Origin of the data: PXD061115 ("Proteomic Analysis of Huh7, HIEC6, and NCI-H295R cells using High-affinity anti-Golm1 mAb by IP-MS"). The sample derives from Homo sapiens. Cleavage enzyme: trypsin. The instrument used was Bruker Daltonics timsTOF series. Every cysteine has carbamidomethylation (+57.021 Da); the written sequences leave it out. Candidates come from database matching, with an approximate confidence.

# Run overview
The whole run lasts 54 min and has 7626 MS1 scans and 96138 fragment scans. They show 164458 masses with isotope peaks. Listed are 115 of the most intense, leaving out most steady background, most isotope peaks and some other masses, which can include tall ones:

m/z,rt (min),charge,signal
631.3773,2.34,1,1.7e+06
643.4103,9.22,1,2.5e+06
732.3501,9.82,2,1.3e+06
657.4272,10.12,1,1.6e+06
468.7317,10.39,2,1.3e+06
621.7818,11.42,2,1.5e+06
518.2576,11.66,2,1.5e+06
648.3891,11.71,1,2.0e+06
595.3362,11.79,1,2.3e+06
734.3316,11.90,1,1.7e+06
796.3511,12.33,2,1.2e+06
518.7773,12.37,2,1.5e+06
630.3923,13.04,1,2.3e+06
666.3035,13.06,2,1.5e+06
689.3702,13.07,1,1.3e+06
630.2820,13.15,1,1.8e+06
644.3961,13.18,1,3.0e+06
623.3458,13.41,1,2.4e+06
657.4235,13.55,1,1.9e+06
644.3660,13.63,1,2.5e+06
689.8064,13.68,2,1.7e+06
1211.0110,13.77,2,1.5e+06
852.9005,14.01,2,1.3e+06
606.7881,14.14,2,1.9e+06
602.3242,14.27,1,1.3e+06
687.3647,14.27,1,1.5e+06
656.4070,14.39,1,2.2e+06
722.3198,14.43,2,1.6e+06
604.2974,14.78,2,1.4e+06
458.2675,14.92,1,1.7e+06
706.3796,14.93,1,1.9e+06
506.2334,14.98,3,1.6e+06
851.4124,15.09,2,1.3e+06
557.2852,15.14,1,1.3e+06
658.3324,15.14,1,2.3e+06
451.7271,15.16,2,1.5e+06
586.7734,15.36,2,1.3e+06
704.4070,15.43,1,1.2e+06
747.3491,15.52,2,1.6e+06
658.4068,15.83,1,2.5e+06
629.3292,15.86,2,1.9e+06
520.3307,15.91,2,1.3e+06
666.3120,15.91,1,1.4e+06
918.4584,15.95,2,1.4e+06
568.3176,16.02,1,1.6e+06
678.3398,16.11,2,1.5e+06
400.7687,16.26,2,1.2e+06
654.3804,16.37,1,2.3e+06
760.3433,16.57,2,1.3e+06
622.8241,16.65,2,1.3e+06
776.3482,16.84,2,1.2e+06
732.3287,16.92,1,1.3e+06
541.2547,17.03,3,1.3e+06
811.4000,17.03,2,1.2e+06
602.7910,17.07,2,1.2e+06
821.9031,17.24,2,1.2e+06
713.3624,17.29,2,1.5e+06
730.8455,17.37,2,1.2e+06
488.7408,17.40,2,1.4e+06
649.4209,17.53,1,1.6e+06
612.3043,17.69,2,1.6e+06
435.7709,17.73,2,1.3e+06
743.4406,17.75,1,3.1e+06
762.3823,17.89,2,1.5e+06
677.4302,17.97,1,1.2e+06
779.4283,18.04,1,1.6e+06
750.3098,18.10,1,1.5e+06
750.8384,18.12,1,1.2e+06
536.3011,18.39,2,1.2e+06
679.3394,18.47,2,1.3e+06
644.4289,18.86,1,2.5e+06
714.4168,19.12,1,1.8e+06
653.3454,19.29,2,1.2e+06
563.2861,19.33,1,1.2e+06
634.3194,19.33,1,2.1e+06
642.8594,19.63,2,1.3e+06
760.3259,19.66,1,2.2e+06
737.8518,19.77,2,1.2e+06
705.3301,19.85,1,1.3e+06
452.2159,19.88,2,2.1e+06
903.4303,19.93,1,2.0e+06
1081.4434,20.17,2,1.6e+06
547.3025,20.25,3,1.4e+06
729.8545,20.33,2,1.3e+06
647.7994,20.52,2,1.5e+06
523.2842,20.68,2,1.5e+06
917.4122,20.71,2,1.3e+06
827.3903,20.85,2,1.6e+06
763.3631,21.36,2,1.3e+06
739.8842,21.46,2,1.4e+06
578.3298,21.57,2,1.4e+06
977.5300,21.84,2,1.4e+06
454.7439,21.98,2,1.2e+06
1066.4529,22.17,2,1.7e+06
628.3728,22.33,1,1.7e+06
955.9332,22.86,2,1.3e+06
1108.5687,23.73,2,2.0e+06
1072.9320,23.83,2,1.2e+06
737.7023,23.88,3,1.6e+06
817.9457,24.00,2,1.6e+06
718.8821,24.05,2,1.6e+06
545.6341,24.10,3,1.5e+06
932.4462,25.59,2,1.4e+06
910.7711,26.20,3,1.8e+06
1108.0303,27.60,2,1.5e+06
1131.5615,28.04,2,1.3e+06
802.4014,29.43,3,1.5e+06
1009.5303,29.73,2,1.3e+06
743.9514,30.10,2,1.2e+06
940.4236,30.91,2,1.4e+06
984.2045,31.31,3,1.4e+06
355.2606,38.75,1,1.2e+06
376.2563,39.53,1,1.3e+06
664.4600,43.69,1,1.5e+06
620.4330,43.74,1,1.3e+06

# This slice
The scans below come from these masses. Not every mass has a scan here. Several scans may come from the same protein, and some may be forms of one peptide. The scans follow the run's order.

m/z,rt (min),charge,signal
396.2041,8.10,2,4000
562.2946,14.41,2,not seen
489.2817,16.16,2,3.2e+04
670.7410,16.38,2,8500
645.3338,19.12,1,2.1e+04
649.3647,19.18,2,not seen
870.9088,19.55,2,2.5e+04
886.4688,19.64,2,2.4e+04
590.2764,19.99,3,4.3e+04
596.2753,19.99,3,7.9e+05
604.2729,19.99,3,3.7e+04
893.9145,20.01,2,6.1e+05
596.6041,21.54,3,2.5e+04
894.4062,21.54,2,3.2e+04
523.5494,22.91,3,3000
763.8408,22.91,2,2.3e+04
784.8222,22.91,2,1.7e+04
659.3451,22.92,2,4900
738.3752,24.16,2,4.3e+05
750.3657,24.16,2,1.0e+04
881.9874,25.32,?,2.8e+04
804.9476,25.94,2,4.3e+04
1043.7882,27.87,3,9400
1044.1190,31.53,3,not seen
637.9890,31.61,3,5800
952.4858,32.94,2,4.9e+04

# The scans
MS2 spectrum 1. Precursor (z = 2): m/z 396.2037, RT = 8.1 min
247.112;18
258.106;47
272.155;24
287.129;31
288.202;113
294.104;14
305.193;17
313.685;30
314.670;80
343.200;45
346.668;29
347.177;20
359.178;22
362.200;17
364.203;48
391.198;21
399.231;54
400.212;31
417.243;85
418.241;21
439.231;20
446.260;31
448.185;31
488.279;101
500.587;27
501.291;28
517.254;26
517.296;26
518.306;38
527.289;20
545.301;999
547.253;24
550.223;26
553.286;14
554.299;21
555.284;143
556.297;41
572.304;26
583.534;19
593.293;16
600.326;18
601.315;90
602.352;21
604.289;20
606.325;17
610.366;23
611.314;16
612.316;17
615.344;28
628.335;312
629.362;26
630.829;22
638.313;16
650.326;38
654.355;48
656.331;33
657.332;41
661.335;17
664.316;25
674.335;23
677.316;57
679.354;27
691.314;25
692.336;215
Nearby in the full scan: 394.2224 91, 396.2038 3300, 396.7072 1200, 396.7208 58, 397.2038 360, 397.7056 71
Annotated peaks:
mz,ion
247.112,b2
258.106,internal GAE
288.202,y2
314.670,y6-CH4SO++
346.668,y6++
364.203,precursor-CH4SO++
399.231,y3-H2O
400.212,y3-NH3
417.243,y3
488.279,y4
527.289,y5-H2O
545.301,y5
628.335,y6-CH4SO
692.336,y6
Proposed peptides:
#1 VM[+15.9949]GAELR (confidence 50%)
#2 VM[+15.9949]GAEIR (confidence 50%)
From: Myosin light polypeptide 6 (MYL6, P60660) (or a close relative)

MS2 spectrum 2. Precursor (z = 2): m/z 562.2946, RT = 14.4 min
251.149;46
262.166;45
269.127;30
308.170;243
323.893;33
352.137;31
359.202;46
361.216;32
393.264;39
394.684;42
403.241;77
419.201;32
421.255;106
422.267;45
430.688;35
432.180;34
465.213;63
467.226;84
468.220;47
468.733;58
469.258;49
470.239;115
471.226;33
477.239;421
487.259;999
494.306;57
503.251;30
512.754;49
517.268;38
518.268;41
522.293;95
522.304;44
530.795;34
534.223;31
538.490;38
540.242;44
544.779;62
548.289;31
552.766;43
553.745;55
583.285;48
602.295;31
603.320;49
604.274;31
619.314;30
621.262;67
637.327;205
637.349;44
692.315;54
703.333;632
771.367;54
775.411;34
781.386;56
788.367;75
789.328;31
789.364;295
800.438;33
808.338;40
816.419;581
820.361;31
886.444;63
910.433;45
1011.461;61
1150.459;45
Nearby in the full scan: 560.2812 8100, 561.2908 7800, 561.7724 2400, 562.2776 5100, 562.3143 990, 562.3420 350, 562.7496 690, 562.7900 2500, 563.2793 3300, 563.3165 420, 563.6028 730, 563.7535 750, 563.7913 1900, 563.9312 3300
Annotated peaks:
mz,ion
251.149,internal LH
308.170,b3
403.241,b4-H2O
421.255,b4
467.226,internal HLTD
468.733,y8-NH3++
469.258,y4-H2O
470.239,y4-NH3
477.239,y8++
487.259,y4
494.306,a5
522.304,b5
602.295,y5
619.314,b6-H2O
637.327,b6
703.333,y6
816.419,y7
Proposed peptides:
#1 GLHLTDPSQR (confidence 99%)
From: Catenin beta-1 (CTNNB1, P35222)

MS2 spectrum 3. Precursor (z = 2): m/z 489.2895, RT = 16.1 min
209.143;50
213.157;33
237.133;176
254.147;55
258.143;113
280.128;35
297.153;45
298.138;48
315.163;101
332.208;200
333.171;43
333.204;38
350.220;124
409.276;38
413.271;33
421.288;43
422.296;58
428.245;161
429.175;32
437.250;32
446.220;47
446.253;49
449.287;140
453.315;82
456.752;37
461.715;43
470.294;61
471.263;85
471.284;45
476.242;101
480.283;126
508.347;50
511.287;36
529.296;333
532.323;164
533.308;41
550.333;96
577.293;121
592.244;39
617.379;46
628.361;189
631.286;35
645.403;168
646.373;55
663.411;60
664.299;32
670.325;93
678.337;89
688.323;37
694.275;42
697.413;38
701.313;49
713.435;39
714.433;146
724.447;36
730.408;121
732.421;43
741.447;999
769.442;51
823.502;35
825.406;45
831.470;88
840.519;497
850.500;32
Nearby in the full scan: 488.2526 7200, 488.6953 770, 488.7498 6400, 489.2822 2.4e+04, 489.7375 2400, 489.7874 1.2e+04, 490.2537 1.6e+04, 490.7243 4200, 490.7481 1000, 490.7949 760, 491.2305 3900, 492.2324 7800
Annotated peaks:
mz,ion
209.143,a2
213.157,internal VL
237.133,b2
258.143,y2
297.153,y3-H2O
298.138,y3-NH3
315.163,y3
332.208,b6++
350.220,b3
413.271,internal VLVT
421.288,a4
428.245,y4
449.287,b4
480.283,precursor-H2O++
511.287,y5-H2O
529.296,y5
532.323,b5-H2O
550.333,b5
628.361,y6
645.403,b6-H2O
663.411,b6
741.447,y7
823.502,y8-NH3
831.470,b8
840.519,y8
Proposed peptides:
#1 HVLVTLGE[-18.0106]K (confidence 85%)
#2 something unlisted (confidence 15%)
From: Myosin light polypeptide 6 (MYL6, P60660)

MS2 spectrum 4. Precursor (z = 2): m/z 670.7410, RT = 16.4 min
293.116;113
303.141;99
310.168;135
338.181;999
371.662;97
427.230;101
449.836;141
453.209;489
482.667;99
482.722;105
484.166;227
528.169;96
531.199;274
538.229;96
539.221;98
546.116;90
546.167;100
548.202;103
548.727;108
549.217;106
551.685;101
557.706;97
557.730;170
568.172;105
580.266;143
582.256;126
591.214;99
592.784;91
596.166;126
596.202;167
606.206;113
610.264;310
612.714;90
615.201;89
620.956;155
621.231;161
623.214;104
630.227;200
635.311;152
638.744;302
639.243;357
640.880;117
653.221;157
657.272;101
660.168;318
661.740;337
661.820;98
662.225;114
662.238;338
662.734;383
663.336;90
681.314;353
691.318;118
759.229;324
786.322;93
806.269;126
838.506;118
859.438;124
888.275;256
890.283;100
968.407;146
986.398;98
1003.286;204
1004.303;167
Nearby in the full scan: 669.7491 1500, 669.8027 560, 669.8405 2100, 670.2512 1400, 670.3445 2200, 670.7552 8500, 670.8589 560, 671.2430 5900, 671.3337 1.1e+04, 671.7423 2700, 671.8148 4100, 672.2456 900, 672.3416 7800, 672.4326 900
Annotated peaks:
mz,ion
338.181,y2
453.209,y3
484.166,y7++
548.202,y8++
582.256,y4
596.166,b5-CH4SO
638.744,precursor-CH4SO++
639.243,precursor-CH4SO++ isotope
660.168,b5
661.740,precursor-H2O++
662.238,precursor-NH3++
662.734,precursor-NH3++ isotope
681.314,y5
759.229,b6
888.275,b7
Proposed peptides:
#1 NMQDM[+15.9949]VEDYR with an aluminium ion in place of three protons (+23.958 Da) (unlocalised) (confidence 85%)
#2 something unlisted (confidence 15%)
From: Keratin, type II cytoskeletal 1 (KRT1, P04264) (or a close relative), a common contaminant

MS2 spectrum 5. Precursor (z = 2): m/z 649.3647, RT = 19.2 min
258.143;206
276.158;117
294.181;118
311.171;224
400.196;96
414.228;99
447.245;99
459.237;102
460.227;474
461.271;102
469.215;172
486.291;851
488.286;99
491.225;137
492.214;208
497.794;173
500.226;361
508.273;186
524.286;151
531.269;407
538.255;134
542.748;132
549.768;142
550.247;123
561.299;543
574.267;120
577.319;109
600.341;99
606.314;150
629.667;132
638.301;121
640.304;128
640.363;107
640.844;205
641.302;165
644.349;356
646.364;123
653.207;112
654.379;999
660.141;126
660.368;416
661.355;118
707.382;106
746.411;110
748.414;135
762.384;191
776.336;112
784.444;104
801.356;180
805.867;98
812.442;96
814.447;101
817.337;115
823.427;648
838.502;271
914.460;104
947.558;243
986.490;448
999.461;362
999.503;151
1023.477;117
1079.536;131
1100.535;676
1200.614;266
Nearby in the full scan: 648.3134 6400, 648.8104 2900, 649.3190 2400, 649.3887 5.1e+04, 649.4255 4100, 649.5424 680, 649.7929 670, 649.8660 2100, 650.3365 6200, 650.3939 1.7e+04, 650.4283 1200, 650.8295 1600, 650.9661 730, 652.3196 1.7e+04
Annotated peaks:
mz,ion
486.291,y4
508.273,internal PAPEL
531.269,b4
640.363,precursor-H2O++
644.349,b5
654.379,y6
784.444,a7
812.442,b7
Proposed peptides:
#1 CTIRLPAPELK (confidence 25%)
#2 something unlisted (confidence 75%)
From: Uncharacterized protein C18orf63 (C18orf63, Q68DL7), if the peptide is right

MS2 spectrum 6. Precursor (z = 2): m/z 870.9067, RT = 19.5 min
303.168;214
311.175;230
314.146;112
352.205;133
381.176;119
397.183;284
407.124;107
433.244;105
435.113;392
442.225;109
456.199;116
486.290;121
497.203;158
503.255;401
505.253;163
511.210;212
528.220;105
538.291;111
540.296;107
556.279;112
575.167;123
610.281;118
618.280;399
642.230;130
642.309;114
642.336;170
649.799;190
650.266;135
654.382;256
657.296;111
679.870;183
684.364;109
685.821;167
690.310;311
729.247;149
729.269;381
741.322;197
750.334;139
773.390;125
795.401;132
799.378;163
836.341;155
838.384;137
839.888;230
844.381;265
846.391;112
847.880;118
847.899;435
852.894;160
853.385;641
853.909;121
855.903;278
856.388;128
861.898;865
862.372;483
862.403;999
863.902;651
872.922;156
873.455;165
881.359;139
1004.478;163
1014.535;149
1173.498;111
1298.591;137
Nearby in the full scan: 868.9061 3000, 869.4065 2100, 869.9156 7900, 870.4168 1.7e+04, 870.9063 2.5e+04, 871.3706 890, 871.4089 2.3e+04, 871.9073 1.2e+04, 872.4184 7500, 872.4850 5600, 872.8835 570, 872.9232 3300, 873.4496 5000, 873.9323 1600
Annotated peaks:
mz,ion
311.175,b3-H2O
456.199,y8-H2O++
503.255,y4
538.291,b5-H2O
642.230,y5
649.799,y11++
684.364,b6
729.269,y6
741.322,y13-H2O++
750.334,y13++
795.401,b7-NH3
861.898,precursor-H2O++
862.403,precursor-NH3++
1298.591,y11
Proposed peptides:
#1 QISNLQQSISDAEQR and an aluminium ion in place of three protons (+23.958 Da), position not fixed by the fragments (confidence 40%)
#2 something unlisted (confidence 60%)
From: Keratin, type II cytoskeletal 1 (KRT1, P04264) (or a close relative), a common contaminant, if the peptide is right

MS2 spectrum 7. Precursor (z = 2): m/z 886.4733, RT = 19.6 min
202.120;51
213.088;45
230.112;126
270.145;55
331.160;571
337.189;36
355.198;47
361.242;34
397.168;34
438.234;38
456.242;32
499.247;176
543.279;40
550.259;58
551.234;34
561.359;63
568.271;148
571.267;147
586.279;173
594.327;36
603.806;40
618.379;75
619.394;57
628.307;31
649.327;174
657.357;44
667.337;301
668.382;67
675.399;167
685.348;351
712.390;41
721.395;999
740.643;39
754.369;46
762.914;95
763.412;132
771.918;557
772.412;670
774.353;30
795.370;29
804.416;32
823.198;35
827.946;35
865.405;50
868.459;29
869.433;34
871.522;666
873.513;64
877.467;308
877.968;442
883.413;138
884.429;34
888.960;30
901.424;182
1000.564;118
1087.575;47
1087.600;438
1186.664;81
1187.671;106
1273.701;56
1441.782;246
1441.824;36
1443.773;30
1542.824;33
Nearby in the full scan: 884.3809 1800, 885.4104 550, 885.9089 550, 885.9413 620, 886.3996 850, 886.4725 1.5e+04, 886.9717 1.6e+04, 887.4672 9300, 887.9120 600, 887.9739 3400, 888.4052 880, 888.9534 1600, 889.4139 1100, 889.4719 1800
Annotated peaks:
mz,ion
202.120,a2
213.088,b2-NH3
230.112,b2
270.145,internal TPA
331.160,b3
355.198,internal PASV
361.242,y3
499.247,b5
561.359,y5
568.271,b6-H2O
571.267,internal PASVSE
586.279,b6
618.379,y6
657.357,a7
667.337,b7-H2O
675.399,y7
685.348,b7
712.390,y15-H2O++
721.395,y15++
754.369,b8-H2O
762.914,y16-H2O++
763.412,y16-NH3++
771.918,y16++
871.522,y9
877.467,precursor-H2O++
877.968,precursor-H2O++ isotope
883.413,b9-H2O
901.424,b9
1000.564,y10
1087.600,y11
1186.664,y12
1187.671,y12 isotope
1273.701,y13
1441.782,y15
1542.824,y16
Proposed peptides:
#1 TQTPASVSEPVGGTVTIK (confidence 99%)

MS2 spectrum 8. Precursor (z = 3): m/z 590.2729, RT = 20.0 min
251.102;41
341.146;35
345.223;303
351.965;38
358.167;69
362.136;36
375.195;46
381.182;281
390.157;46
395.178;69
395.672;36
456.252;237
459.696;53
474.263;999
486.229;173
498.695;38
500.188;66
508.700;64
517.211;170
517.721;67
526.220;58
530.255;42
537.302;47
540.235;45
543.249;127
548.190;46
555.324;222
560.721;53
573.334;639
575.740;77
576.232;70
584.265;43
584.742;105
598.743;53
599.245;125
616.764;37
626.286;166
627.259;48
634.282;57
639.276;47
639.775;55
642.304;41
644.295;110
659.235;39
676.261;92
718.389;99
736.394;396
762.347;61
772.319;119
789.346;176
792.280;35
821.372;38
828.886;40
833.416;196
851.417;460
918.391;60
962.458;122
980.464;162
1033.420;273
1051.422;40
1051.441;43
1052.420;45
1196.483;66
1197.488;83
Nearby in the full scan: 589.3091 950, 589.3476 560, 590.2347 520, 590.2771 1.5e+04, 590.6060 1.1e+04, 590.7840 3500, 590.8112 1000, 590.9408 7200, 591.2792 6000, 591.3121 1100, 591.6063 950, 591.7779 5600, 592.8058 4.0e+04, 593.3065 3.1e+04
Annotated peaks:
mz,ion
341.146,b3-NH3
345.223,y3
358.167,b3
395.178,b7++
456.252,y4-H2O
459.696,b8++
474.263,y4
486.229,b4
508.700,b9-NH3++
517.211,b9++
526.220,b5-NH3
543.249,b5
555.324,y5-H2O
573.334,y5
584.265,precursor-H2O+++
598.743,b10++
626.286,b6
639.276,b11-H2O++
639.775,b11-H2O++ isotope
642.304,y11++
718.389,y6-H2O
736.394,y6
772.319,b7-NH3
789.346,b7
833.416,y7-H2O
851.417,y7
918.391,b8
962.458,y8-H2O
980.464,y8
1033.420,b9
1196.483,b10
1197.488,b10 isotope
Proposed peptides:
#1 NKDQGT[-18.0106]YEDYVEGLR (confidence 60%)
#2 something unlisted (confidence 40%)
From: Myosin light polypeptide 6 (MYL6, P60660), if the peptide is right

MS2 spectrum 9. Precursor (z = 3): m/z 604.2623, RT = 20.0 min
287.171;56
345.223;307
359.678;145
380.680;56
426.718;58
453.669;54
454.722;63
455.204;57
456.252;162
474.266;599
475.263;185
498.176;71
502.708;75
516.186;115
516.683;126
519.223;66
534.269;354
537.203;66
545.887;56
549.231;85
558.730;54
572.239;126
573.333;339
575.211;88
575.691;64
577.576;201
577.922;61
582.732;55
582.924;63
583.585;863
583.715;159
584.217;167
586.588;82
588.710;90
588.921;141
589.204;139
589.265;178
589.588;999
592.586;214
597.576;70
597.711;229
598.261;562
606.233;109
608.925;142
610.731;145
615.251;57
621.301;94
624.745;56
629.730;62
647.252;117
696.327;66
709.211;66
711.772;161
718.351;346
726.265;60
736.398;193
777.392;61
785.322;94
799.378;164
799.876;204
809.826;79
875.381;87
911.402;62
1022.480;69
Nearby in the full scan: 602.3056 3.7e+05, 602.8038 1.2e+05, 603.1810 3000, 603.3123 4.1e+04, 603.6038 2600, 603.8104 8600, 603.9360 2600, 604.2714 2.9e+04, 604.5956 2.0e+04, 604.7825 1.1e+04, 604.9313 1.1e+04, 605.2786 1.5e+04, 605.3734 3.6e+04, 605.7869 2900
Annotated peaks:
mz,ion
287.171,y5++
345.223,y3
456.252,y4-H2O
474.266,y4
573.333,y5
598.261,precursor-H2O+++
610.731,b10-H2O++
736.398,y6
809.826,b14-H2O++
875.381,y7
Proposed peptides:
#1 NKDQGTYEDYVEGLR with an aluminium ion in place of three protons (+23.958 Da) (unlocalised) (confidence 40%)
#2 something unlisted (confidence 60%)
From: Myosin light polypeptide 6 (MYL6, P60660), if the peptide is right

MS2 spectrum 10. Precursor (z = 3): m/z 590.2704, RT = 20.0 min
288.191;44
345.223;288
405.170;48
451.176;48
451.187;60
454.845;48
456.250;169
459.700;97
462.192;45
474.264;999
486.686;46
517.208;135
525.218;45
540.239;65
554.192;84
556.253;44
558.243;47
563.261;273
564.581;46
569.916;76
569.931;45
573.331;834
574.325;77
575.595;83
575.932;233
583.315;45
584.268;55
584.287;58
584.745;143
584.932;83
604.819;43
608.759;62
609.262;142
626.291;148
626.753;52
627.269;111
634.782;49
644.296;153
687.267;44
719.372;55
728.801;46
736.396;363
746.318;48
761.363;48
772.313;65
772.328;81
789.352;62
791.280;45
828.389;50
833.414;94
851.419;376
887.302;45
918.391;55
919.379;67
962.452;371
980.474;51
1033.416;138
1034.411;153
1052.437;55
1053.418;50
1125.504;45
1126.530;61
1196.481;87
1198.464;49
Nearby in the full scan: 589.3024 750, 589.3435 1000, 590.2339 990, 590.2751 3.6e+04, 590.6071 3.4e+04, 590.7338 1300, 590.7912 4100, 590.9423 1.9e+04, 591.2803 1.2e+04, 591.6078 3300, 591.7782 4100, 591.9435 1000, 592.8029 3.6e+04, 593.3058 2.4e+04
Annotated peaks:
mz,ion
345.223,y3
451.187,b8-NH3++
456.250,y4-H2O
459.700,b8++
474.264,y4
517.208,b9++
563.261,y9++
573.331,y5
584.268,precursor-H2O+++
626.291,b6-H2O
627.269,b6-NH3
644.296,b6
719.372,y6-NH3
736.396,y6
789.352,b7-H2O
833.414,y7-H2O
851.419,y7
918.391,b8
962.452,y8
1033.416,b9
1034.411,b9 isotope
1125.504,y9
1196.481,b10
Proposed peptides:
#1 NKDQGTYE[-18.0106]DYVEGLR (confidence 80%)
#2 something unlisted (confidence 20%)
From: Myosin light polypeptide 6 (MYL6, P60660), if the peptide is right

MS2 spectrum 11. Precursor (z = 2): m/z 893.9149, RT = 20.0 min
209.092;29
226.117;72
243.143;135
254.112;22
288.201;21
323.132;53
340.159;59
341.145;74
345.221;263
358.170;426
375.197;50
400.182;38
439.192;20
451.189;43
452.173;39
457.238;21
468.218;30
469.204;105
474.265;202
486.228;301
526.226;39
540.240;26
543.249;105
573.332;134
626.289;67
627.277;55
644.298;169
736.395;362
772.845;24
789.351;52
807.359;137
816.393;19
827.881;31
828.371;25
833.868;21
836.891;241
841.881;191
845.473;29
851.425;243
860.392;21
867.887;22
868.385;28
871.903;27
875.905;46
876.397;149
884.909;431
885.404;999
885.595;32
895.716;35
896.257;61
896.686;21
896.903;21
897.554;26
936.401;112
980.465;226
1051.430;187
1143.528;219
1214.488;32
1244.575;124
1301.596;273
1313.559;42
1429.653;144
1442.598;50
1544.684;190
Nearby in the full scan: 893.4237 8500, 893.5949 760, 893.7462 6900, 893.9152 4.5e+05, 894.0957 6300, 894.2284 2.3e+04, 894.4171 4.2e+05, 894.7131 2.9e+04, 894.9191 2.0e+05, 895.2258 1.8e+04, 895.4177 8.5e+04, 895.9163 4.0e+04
Annotated peaks:
mz,ion
226.117,b2-NH3
243.143,b2
288.201,y2
340.159,b3-H2O
341.145,b3-NH3
345.221,y3
358.170,b3
457.238,y4-NH3
468.218,b4-H2O
469.204,b4-NH3
474.265,y4
486.228,b4
543.249,b5
573.332,y5
626.289,b6-H2O
627.277,b6-NH3
644.298,b6
736.395,y6
772.845,y13++
789.351,b7-H2O
807.359,b7
827.881,y14-H2O++
828.371,y14-NH3++
836.891,y14++
851.425,y7
884.909,precursor-H2O++
885.404,precursor-NH3++
936.401,b8
980.465,y8
1051.430,b9
1143.528,y9
1214.488,b10
1244.575,y10
1301.596,y11
1313.559,b11
1429.653,y12
1442.598,b12
1544.684,y13
Proposed peptides:
#1 NKDQGTYEDYVEGLR (confidence 99%)
From: Myosin light polypeptide 6 (MYL6, P60660)

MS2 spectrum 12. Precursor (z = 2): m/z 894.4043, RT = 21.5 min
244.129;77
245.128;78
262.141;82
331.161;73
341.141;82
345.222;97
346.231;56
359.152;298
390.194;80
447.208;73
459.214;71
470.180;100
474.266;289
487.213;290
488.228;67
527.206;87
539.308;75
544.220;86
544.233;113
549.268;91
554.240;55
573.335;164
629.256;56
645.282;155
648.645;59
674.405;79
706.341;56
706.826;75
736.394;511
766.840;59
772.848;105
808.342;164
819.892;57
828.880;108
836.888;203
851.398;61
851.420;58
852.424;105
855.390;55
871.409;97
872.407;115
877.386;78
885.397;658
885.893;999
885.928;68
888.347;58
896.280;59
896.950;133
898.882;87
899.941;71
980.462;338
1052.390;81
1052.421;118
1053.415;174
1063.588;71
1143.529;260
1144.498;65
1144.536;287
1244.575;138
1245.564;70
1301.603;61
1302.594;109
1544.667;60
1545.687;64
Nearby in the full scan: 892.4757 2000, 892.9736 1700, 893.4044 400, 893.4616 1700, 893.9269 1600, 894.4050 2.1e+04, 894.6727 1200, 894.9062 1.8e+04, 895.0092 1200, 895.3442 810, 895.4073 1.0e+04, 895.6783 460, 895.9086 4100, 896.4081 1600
Compared with scan 11, the neutral mass is about 0.98 Da heavier. Recurring here: scan 11's y7, y8, y9, y10, y11, y13, y13++ and y14++. Shifted by that mass: scan 11's b2 to 244.129, b3 to 359.152, b4 to 487.213, b5 to 544.233, b6 to 645.282.
Annotated peaks:
mz,ion
244.129,b2
331.161,a3
341.141,b3-H2O
345.222,y3
359.152,b3
470.180,b4-NH3
474.266,y4
487.213,b4
527.206,b5-NH3
544.233,b5
573.335,y5
645.282,b6
706.826,y12-NH3++
736.394,y6
772.848,y13++
808.342,b7
836.888,y14++
851.420,y7
885.397,precursor-H2O++
885.893,precursor-NH3++
980.462,y8
1052.421,b9
1143.529,y9
1144.536,y9 isotope
1244.575,y10
1301.603,y11
1544.667,y13
Proposed peptides:
#1 N[+0.9840]KDQGTYEDYVEGLR (confidence 99%)
From: Myosin light polypeptide 6 (MYL6, P60660)

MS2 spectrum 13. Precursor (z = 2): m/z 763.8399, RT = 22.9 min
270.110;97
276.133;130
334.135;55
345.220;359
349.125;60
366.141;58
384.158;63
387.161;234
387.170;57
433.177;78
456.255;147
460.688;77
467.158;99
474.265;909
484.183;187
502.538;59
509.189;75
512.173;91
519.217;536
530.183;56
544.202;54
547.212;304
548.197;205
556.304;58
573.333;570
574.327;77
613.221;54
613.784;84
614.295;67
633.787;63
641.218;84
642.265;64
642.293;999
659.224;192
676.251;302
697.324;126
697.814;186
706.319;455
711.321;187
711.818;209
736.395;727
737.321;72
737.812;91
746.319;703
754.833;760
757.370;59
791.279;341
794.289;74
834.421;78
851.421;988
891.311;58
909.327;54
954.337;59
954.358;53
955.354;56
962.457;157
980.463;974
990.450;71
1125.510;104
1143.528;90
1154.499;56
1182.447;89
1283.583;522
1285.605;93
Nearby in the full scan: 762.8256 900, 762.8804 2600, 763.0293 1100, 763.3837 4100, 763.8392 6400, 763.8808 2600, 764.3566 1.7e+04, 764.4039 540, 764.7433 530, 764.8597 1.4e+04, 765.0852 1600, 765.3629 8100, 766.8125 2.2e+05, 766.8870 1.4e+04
Compared with scan 11, the neutral mass is about 260.15 Da lighter. Recurring here: scan 11's y3, y4, y5, y6, y7, y8 and y9. Moved by the same mass: scan 11's b7 to 547.212 (b5 here), b8 to 676.251 (b6 here), b9 to 791.279 (b7 here), b10 to 954.337 (b8 here), b12 to 1182.447 (b10 here).
Annotated peaks:
mz,ion
345.220,y3
366.141,b4-H2O
456.255,y4-H2O
474.265,y4
519.217,a5
530.183,b5-NH3
547.212,b5
556.304,y5-NH3
573.333,y5
613.784,y10++
633.787,y11-NH3++
642.293,y11++
659.224,b6-NH3
676.251,b6
697.324,y12-H2O++
697.814,y12-NH3++
706.319,y12++
736.395,y6
754.833,precursor-H2O++
791.279,b7
851.421,y7
954.337,b8
962.457,y8-H2O
980.463,y8
1125.510,y9-H2O
1143.528,y9
1182.447,b10
1283.583,y11
Proposed peptides:
#1 DQGT[-18.0106]YEDYVEGLR (confidence 90%)
From: Myosin light polypeptide 6 (MYL6, P60660)

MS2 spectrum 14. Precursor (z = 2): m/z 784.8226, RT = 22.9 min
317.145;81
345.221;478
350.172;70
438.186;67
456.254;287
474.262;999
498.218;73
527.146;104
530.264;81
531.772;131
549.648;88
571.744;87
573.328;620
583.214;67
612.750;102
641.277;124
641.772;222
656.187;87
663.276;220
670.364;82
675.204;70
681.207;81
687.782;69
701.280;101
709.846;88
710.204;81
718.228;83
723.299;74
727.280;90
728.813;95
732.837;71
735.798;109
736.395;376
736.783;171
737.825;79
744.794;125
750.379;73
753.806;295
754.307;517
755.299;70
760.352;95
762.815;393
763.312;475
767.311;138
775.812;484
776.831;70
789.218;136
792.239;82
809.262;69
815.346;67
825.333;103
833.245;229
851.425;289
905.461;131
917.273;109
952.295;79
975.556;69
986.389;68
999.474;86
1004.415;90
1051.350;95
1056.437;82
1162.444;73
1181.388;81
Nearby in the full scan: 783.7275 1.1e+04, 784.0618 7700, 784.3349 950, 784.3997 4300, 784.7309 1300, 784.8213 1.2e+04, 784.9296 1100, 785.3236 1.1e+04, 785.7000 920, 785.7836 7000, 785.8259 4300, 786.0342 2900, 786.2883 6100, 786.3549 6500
Against scan 13, this peptide measures about 41.97 Da heavier. The peaks in common include that scan's y3, y4, y5, y6 and y7. Shifted by that mass, divided by the ion's charge: that scan's b7 to 833.245, y11++ to 663.276.
Annotated peaks:
mz,ion
345.221,y3
456.254,y4-H2O
474.262,y4
573.328,y5
663.276,y11++
736.395,y6
775.812,precursor-H2O++
833.245,b7
851.425,y7
1004.415,y8
Proposed peptides:
#1 DQGTYEDYVEGLR with an aluminium ion in place of three protons (+23.958 Da) (unlocalised) (confidence 90%)
From: Myosin light polypeptide 6 (MYL6, P60660)

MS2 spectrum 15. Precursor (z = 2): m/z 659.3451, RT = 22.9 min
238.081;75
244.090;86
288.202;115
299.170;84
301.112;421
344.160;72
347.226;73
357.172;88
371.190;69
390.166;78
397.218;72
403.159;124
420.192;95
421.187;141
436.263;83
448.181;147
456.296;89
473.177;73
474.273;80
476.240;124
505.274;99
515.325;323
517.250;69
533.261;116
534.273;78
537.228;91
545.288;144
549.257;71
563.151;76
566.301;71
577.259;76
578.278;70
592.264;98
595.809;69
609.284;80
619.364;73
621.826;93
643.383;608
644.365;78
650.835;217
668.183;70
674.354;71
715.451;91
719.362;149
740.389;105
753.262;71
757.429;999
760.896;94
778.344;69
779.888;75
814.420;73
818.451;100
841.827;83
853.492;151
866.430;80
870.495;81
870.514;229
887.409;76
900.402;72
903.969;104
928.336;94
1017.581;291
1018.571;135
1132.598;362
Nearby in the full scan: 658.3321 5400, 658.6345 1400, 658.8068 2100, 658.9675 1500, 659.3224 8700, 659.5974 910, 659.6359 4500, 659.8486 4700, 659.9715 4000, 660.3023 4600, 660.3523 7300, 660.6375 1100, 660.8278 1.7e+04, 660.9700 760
Annotated peaks:
mz,ion
301.112,b3
448.181,b4
650.835,precursor-NH3++
757.429,y6
853.492,y7-NH3
870.514,y7
1017.581,y8
1132.598,y9
Proposed peptides:
#1 QGDFLHFLNVK (confidence 90%)
From: E3 SUMO-protein ligase KIAA1586 (KIAA1586, Q9HCI6)

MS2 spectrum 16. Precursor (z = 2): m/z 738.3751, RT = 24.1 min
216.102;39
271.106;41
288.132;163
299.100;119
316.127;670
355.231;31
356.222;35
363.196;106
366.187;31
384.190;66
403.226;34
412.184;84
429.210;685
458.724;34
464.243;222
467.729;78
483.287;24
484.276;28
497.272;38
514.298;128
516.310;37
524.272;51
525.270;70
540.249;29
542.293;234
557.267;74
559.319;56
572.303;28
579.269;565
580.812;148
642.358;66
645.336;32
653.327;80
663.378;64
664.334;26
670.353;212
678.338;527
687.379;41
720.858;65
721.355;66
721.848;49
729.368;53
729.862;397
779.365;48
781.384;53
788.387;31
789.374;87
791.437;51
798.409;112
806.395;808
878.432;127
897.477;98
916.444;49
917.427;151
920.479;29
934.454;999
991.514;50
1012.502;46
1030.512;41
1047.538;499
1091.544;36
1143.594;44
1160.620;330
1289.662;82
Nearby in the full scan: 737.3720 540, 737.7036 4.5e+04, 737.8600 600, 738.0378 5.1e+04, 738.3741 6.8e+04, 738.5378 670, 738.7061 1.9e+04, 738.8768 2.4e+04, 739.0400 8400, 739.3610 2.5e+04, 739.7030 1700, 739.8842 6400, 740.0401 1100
Annotated peaks:
mz,ion
288.132,a2
316.127,b2
355.231,internal LLQ
363.196,y3
429.210,b3
458.724,y8-H2O++
464.243,y4
467.729,y8++
483.287,internal LLQQ
484.276,internal ELLQ
514.298,a4
524.272,y9++
542.293,b4
572.303,y10-NH3++
579.269,y5
580.812,y10++
642.358,a5
645.336,y11++
653.327,b5-NH3
670.353,b5
678.338,y6
729.368,precursor-H2O++
729.862,precursor-NH3++
781.384,b6-NH3
788.387,y7-H2O
789.374,y7-NH3
798.409,b6
806.395,y7
897.477,b7
916.444,y8-H2O
917.427,y8-NH3
934.454,y8
1012.502,b8
1030.512,y9-NH3
1047.538,y9
1143.594,y10-NH3
1160.620,y10
1289.662,y11
Proposed peptides:
#1 WELLQQVDTSTR (confidence 99%)
From: Keratin, type II cytoskeletal 1 (KRT1, P04264) (or a close relative), a common contaminant
Looks chimeric with: LGEHNIDVLEGNEQFINAAK (3+, m/z 737.70): y4 403.226, y5 516.310, y6 663.378, b6 664.334, b7 779.365, y7 791.437, b8 878.432, y8 920.479, b9 991.514, y10 1091.544

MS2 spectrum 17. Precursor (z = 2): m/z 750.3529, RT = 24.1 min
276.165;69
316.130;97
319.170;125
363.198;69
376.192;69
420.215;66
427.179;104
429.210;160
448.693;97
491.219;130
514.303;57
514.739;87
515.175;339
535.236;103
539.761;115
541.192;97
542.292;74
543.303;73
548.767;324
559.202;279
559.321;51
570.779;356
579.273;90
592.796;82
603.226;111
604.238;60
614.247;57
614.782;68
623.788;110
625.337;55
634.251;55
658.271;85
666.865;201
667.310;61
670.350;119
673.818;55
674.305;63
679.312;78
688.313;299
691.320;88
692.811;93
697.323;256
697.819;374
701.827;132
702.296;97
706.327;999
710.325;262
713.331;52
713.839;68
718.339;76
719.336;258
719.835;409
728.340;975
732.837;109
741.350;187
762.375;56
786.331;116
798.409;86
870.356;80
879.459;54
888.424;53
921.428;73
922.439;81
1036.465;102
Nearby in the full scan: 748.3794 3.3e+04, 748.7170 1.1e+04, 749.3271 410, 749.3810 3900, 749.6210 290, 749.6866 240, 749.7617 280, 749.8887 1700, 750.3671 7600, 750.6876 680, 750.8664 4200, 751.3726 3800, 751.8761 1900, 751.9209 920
Annotated peaks:
mz,ion
276.165,y2
316.130,b2
363.198,y3
429.210,b3
514.303,a4
542.292,b4
592.796,y10++
603.226,y5
670.350,b5
702.296,y6
741.350,precursor-H2O++
798.409,b6
879.459,b7-H2O
1036.465,b8
Proposed peptides:
#1 WELLQQVDTSTR with an aluminium ion in place of three protons (+23.958 Da); the site is not settled (confidence 40%)
#2 something unlisted (confidence 60%)
From: Keratin, type II cytoskeletal 1 (KRT1, P04264) (or a close relative), a common contaminant, if the peptide is right

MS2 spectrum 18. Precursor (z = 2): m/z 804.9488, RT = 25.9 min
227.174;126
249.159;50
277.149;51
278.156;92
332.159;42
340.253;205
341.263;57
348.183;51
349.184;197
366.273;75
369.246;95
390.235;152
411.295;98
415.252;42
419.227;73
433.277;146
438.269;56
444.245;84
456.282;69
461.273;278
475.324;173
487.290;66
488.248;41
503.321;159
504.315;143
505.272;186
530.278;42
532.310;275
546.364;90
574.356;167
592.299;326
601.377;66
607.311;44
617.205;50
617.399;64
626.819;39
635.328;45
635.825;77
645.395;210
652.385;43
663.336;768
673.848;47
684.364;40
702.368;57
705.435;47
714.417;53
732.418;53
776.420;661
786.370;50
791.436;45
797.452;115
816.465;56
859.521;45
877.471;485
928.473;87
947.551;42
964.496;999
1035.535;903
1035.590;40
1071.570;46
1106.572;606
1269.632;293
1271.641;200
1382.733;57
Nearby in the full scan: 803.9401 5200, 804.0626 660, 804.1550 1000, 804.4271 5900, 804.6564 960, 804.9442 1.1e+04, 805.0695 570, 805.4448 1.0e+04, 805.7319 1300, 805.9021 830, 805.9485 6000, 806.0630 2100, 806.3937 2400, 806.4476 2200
Annotated peaks: nothing assigned
Proposed peptides: not identified

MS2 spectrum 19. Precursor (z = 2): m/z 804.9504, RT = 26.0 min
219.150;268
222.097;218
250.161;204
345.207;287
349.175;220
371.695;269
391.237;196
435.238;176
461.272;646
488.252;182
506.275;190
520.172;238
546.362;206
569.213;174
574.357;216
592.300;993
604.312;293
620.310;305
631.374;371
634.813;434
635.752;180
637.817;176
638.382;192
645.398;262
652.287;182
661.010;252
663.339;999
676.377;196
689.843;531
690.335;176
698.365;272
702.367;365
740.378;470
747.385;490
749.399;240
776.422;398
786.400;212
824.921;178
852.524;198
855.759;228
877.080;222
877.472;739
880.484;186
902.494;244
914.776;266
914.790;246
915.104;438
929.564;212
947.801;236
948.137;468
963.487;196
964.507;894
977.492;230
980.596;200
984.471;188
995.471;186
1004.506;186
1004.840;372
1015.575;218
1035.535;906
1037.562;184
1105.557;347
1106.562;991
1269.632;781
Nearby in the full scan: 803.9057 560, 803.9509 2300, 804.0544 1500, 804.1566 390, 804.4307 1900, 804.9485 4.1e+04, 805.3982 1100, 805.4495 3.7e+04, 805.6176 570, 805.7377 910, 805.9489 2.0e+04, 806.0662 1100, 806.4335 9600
Annotated peaks: nothing assigned
Proposed peptides: unassigned

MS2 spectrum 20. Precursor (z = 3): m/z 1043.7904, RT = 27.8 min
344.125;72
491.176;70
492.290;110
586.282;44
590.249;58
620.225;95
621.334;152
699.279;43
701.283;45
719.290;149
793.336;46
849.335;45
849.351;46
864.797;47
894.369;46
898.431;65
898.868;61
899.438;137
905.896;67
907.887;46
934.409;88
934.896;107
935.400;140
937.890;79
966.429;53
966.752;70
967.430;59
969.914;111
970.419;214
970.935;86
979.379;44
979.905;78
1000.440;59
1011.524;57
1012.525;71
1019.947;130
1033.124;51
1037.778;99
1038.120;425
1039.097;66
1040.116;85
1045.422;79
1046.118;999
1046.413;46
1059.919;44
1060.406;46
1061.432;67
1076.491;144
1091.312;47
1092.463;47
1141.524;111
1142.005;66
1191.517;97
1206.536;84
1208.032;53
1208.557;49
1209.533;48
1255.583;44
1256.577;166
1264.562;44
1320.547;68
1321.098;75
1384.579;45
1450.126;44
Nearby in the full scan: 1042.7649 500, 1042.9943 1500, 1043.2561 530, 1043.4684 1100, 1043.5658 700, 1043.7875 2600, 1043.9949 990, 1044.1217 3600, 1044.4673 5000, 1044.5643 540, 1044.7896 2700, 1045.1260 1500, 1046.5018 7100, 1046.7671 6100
Annotated peaks:
mz,ion
344.125,b3-H2O
491.176,b4
492.290,y4
586.282,y9++
620.225,b5
621.334,y5
701.283,b6-H2O
719.290,b6
793.336,b14++
894.369,b16++
898.431,y7
905.896,y15++
934.409,y16++
966.429,y25+++
969.914,y17++
970.419,y17++ isotope
979.379,b8
979.905,b18++
1011.524,y8
1012.525,y8 isotope
1037.778,precursor-H2O+++
1038.120,precursor-NH3+++
1059.919,b19++
1092.463,b9
1141.524,y20++
1191.517,b10
1255.583,y22++
Proposed peptides:
#1 MTEEEVEMLVAGHEDSNGCINYEAFVR (confidence 99%)
From: Myosin light polypeptide 6 (MYL6, P60660)

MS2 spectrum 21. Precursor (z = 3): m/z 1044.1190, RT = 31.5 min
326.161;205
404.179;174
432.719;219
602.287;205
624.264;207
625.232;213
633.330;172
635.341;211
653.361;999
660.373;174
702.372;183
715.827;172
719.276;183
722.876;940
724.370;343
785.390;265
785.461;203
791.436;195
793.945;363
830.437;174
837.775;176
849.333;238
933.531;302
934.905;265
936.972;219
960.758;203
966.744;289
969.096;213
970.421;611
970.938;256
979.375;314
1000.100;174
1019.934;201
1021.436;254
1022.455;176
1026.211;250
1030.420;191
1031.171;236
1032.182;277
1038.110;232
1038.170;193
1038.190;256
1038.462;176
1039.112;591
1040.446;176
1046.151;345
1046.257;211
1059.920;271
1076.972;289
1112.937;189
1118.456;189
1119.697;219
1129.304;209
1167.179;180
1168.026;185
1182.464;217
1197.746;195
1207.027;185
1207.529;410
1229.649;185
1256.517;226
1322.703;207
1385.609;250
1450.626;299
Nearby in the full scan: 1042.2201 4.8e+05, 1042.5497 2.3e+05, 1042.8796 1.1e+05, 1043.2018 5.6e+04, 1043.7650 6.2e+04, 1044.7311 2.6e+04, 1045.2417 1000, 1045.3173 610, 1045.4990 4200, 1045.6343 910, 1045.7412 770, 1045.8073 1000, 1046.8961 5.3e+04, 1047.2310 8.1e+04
Annotated peaks:
mz,ion
715.827,y12++
934.905,y16++
970.421,y17++
979.375,b8
1038.110,precursor-H2O+++
1038.462,precursor-NH3+++
Proposed peptides:
#1 MTEEEVEMLVAGHEDSN[+0.9840]GCINYEAFVR (confidence 15%)
#2 MTEEEVEMLVAGHEDSNGCINYEAFVR[+0.9840] (confidence 10%)
#3 MTEEEVEMLVAGHEDSNGCIN[+0.9840]YEAFVR (confidence 5%)
#4 something unlisted (confidence 70%)
From: Myosin light polypeptide 6 (MYL6, P60660), if the peptide is right

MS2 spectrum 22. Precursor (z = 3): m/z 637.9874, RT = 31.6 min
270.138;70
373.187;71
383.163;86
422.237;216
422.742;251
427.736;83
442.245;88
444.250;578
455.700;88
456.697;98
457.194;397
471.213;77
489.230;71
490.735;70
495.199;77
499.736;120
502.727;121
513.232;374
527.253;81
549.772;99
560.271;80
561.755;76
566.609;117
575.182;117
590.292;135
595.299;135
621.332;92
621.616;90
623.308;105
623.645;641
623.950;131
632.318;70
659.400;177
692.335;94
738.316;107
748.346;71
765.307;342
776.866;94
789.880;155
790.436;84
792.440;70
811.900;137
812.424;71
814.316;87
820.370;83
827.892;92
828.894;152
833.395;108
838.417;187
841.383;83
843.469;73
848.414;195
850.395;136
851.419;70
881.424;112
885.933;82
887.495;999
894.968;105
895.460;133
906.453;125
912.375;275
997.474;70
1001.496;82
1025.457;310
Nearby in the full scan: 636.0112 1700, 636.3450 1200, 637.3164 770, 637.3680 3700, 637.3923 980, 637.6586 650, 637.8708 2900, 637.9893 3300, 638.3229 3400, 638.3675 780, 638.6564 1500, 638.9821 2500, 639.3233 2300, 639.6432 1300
Annotated peaks:
mz,ion
373.187,internal MLQ
383.163,b6++
444.250,y8++
456.697,b7++
513.232,b8++
527.253,internal EHFL
561.755,b9++
632.318,precursor-NH3+++
659.400,y6
765.307,b6
790.436,y7
841.383,y14-H2O++
850.395,y14++
887.495,y8
912.375,b7
1025.457,b8
Proposed peptides:
#1 VLDFEHFLPMLQTVAK with an aluminium ion in place of three protons (+23.958 Da) (unlocalised) (confidence 40%)
#2 something unlisted (confidence 60%)
From: Myosin light polypeptide 6 (MYL6, P60660), if the peptide is right

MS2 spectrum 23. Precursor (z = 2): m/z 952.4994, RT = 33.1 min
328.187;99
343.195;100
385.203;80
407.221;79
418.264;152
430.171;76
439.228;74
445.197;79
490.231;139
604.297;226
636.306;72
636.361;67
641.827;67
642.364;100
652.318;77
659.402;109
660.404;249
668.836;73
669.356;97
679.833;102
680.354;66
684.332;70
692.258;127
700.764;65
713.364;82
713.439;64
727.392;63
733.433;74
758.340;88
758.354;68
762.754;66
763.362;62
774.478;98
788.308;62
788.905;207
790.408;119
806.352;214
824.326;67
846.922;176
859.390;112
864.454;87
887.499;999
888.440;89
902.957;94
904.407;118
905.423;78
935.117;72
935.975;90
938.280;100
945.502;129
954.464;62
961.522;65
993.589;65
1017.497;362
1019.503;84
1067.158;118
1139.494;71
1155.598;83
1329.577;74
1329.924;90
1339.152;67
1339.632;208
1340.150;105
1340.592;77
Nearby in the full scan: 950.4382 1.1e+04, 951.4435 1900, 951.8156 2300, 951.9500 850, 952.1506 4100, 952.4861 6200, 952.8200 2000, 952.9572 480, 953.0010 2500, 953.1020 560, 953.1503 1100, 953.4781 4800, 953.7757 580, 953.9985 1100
Annotated peaks:
mz,ion
328.187,b3
343.195,internal LQT
418.264,y4
430.171,internal FEH[+15.9949]
604.297,b5
642.364,y6-NH3
659.402,y6
679.833,b11++
788.905,y13++
887.499,y8
902.957,y15++
904.407,b7
1017.497,b8
Proposed peptides:
#1 VLDFEH[+15.9949]FLPMLQTVAK (confidence 70%)
#2 something unlisted (confidence 30%)
From: Myosin light polypeptide 6 (MYL6, P60660), if the peptide is right

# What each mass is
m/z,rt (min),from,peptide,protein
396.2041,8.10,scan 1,VM[+15.9949]GAELR (I or L uncertain),MYL6 (or a close relative)
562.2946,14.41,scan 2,GLHLTDPSQR,CTNNB1
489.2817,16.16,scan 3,HVLVTLGE[-18.0106]K,MYL6
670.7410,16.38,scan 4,NMQDM[+15.9949]VEDYR + an aluminium ion in place of three protons (+23.958 Da) (site open),"KRT1 (or a close relative), a contaminant"
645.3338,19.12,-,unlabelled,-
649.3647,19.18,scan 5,CTIRLPAPELK (only a guess),"C18orf63, if the peptide is right"
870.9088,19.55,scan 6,QISNLQQSISDAEQR with an aluminium ion in place of three protons (+23.958 Da) (unlocalised) (only a guess),"KRT1 (or a close relative), a contaminant, if the peptide is right"
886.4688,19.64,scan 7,TQTPASVSEPVGGTVTIK,-
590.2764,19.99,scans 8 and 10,NKDQGTYE[-18.0106]DYVEGLR (uncertain),"MYL6, if the peptide is right"
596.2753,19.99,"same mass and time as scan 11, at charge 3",NKDQGTYEDYVEGLR,MYL6
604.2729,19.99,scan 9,NKDQGTYEDYVEGLR + an aluminium ion in place of three protons (+23.958 Da) (site open) (only a guess),"MYL6, if the peptide is right"
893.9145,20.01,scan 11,NKDQGTYEDYVEGLR,MYL6
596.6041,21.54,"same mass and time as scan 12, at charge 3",N[+0.9840]KDQGTYEDYVEGLR,MYL6
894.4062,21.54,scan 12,N[+0.9840]KDQGTYEDYVEGLR,MYL6
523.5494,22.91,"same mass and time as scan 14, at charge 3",DQGTYEDYVEGLR + an aluminium ion in place of three protons (+23.958 Da) (site open),MYL6
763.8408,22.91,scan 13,DQGT[-18.0106]YEDYVEGLR,MYL6
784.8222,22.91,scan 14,DQGTYEDYVEGLR with an aluminium ion in place of three protons (+23.958 Da); the site is not settled,MYL6
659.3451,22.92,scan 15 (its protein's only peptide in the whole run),QGDFLHFLNVK,KIAA1586 (rests on one peptide)
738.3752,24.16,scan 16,WELLQQVDTSTR,"KRT1 (or a close relative), a contaminant"
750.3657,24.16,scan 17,"WELLQQVDTSTR and an aluminium ion in place of three protons (+23.958 Da), position not fixed by the fragments (only a guess)","KRT1 (or a close relative), a contaminant, if the peptide is right"
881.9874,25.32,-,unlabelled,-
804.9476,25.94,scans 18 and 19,unlabelled,-
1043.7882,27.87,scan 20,MTEEEVEMLVAGHEDSNGCINYEAFVR,MYL6
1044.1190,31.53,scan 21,MTEEEVEMLVAGHEDSN[+0.9840]GCINYEAFVR (only a guess),"MYL6, if the peptide is right"
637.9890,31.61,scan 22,VLDFEHFLPMLQTVAK + an aluminium ion in place of three protons (+23.958 Da) (site open) (only a guess),"MYL6, if the peptide is right"
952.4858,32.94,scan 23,VLDFEH[+15.9949]FLPMLQTVAK (uncertain),"MYL6, if the peptide is right"

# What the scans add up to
- Scans 1, 3, 11, 12, 13, 14 and 20: 5 peptides of Myosin light polypeptide 6 (MYL6, P60660). These scans cover residues 80-94 and 104-146 of its 151 residues. 1 of the peptides could also come from a close relative. Scans 8, 9, 10, 21, 22 and 23 may belong here too.
- Scans 4 and 16: 2 peptides of Keratin, type II cytoskeletal 1 (KRT1, P04264), a common contaminant. These scans cover residues 212-223 and 258-267 of its 644 residues. Scans 6 and 17 may belong here too.